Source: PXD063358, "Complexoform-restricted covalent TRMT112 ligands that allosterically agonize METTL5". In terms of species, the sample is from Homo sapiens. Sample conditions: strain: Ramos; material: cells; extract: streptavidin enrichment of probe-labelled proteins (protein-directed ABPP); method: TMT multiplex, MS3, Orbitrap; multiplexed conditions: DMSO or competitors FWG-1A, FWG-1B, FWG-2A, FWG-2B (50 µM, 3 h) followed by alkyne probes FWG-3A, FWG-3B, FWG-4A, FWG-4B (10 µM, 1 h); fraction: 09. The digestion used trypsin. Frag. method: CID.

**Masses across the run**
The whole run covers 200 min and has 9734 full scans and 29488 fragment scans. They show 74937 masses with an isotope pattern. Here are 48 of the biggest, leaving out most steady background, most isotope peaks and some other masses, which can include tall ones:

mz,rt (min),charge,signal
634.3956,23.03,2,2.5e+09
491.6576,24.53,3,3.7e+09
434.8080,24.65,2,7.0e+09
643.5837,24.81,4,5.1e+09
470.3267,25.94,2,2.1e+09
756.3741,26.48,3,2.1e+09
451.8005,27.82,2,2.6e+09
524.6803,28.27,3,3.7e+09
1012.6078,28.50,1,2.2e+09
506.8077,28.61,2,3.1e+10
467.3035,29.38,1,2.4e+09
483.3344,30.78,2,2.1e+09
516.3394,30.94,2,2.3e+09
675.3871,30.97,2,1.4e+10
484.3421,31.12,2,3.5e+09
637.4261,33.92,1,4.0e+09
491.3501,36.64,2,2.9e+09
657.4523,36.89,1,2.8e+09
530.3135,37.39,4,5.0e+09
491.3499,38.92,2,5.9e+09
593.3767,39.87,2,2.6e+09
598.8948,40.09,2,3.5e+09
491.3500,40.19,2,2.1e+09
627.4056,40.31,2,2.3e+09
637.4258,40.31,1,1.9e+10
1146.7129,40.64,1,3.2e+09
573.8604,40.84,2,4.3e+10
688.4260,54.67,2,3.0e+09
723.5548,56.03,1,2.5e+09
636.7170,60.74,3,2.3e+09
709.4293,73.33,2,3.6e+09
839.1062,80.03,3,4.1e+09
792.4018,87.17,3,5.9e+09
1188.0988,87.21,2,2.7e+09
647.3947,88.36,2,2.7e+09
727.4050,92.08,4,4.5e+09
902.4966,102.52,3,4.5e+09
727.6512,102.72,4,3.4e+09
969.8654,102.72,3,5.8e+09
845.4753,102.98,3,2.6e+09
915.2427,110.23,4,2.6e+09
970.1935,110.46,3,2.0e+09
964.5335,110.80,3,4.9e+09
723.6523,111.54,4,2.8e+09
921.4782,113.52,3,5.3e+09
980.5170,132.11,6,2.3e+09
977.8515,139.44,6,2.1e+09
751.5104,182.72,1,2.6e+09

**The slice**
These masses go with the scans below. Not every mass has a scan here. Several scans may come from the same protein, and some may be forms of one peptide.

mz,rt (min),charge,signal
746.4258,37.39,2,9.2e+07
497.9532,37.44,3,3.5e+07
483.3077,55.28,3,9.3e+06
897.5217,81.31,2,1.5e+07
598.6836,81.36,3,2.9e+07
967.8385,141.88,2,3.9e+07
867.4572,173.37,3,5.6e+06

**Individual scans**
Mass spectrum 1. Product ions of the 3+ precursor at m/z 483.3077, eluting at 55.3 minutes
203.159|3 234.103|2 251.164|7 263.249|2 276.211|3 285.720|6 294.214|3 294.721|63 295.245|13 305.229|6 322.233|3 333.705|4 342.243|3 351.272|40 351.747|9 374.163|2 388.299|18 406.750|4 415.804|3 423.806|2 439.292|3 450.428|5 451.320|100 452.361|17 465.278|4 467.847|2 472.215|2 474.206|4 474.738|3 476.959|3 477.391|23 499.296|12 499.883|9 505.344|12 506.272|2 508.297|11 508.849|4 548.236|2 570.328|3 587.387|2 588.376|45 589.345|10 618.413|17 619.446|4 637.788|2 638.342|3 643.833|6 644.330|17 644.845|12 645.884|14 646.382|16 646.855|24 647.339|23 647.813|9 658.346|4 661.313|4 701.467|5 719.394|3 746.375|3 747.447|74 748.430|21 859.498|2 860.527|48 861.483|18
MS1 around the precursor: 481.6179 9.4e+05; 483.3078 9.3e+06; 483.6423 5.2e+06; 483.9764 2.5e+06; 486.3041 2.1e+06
Assignment: [TMTpro]-SLLELHK[TMTpro]
Match confidence: confident
Runners-up: none in contention
From: Serine/threonine-protein kinase PLK1 (PLK1, P53350) (or a close relative)
Fragment assignments:
y4-H2O 2+ 406.750
y1 451.320
b6 2+ 499.296
b2 505.344
y2 588.376
b3 618.413
y3 701.467
b4 747.447
b5 860.527

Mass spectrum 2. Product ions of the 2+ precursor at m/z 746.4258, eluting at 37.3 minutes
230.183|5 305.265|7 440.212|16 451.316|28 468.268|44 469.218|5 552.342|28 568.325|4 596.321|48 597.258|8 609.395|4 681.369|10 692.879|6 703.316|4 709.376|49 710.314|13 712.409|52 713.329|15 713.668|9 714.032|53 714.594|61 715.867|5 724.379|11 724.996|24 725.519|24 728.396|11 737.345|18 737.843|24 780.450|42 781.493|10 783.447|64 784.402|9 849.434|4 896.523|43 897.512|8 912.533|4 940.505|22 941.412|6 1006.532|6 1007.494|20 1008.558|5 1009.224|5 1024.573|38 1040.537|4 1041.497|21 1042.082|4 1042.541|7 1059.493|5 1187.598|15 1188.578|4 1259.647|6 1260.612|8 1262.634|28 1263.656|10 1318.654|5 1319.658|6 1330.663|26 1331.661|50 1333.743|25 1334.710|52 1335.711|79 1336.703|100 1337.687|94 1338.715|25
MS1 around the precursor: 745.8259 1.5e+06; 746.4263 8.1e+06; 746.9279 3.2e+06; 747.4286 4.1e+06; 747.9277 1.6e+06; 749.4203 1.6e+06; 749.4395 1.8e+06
Assignment: [TMTpro]-YQLAC[Carbamidomethyl]TK[TMTpro]
Match confidence: confident
Runners-up: none in contention
From: Transcription regulator protein BACH2 (BACH2, Q9BYV9)
Fragment assignments:
y1 451.316
b1 468.268
y2 552.342
a2 568.325
b2 596.321
y3 712.409
b4 780.450
y4 783.447
y5 896.523
y5 13C 897.512
b5 940.505
y6-H2O 1006.532
y6 1024.573
b6 1041.497

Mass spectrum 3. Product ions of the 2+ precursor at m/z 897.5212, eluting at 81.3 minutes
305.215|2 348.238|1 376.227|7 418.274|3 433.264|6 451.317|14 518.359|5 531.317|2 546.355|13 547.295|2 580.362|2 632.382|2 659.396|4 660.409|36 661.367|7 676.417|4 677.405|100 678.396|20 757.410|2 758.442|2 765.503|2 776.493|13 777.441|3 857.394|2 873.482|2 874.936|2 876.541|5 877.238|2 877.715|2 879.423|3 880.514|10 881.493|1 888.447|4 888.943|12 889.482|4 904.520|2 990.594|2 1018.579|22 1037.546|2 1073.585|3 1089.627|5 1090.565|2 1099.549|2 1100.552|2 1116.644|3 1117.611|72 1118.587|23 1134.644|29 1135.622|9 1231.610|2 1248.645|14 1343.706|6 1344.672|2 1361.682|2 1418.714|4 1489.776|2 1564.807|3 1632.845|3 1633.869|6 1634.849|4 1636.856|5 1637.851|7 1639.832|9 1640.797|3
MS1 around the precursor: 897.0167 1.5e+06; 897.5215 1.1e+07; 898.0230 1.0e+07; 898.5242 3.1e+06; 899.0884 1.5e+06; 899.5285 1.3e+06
Assignment: [TMTpro]-AGINPFNVPEK[TMTpro]
Match confidence: confident
Runners-up: none in contention
From: Proto-oncogene c-Rel (REL, Q04864)
Fragment assignments:
whole tag 305.215
b2 433.264
y1 451.317
a3 518.359
b3 546.355
y2 580.362
y3-H2O 659.396
b4 660.409
y3 677.405
y4 776.493
y5-NH3 873.482
b6 904.520
b7 1018.579
a8 1089.627
y7-H2O 1116.644
b8 1117.611
y7 1134.644
y8 1248.645
b10 1343.706

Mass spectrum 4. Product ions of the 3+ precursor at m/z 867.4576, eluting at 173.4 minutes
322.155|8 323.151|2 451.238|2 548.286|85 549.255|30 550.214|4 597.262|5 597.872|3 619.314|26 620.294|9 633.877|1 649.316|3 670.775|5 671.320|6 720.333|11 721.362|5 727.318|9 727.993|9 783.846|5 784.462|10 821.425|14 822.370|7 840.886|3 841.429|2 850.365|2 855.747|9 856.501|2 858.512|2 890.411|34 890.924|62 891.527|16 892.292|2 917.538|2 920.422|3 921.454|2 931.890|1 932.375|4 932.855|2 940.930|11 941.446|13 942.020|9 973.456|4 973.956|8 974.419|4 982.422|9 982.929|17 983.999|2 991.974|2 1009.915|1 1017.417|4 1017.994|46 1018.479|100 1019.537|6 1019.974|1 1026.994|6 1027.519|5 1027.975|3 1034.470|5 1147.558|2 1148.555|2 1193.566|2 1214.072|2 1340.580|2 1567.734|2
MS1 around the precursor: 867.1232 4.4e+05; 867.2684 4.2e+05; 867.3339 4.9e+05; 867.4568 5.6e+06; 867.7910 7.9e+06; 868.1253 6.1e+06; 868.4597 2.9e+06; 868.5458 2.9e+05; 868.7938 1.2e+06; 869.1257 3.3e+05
Assignment: [TMTpro]-GDVDILM[Oxidation]EFLLNVTTAPEFR
Match confidence: fairly confident
Runners-up: none in contention
From: Cytochrome b-c1 complex subunit 2, mitochondrial (UQCRC2, P22695)
Fragment assignments:
y3 451.238
y4 548.286
y5 619.314
y7 821.425
b6 917.538

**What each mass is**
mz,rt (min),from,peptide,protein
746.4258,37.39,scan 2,[TMTpro]-YQLAC[Carbamidomethyl]TK[TMTpro],BACH2
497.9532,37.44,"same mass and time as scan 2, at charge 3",[TMTpro]-YQLAC[Carbamidomethyl]TK[TMTpro],BACH2
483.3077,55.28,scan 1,[TMTpro]-SLLELHK[TMTpro],PLK1 (or a close relative)
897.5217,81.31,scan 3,[TMTpro]-AGINPFNVPEK[TMTpro],REL
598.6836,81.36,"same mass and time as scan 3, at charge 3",[TMTpro]-AGINPFNVPEK[TMTpro],REL
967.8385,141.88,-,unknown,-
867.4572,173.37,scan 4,[TMTpro]-GDVDILM[Oxidation]EFLLNVTTAPEFR,UQCRC2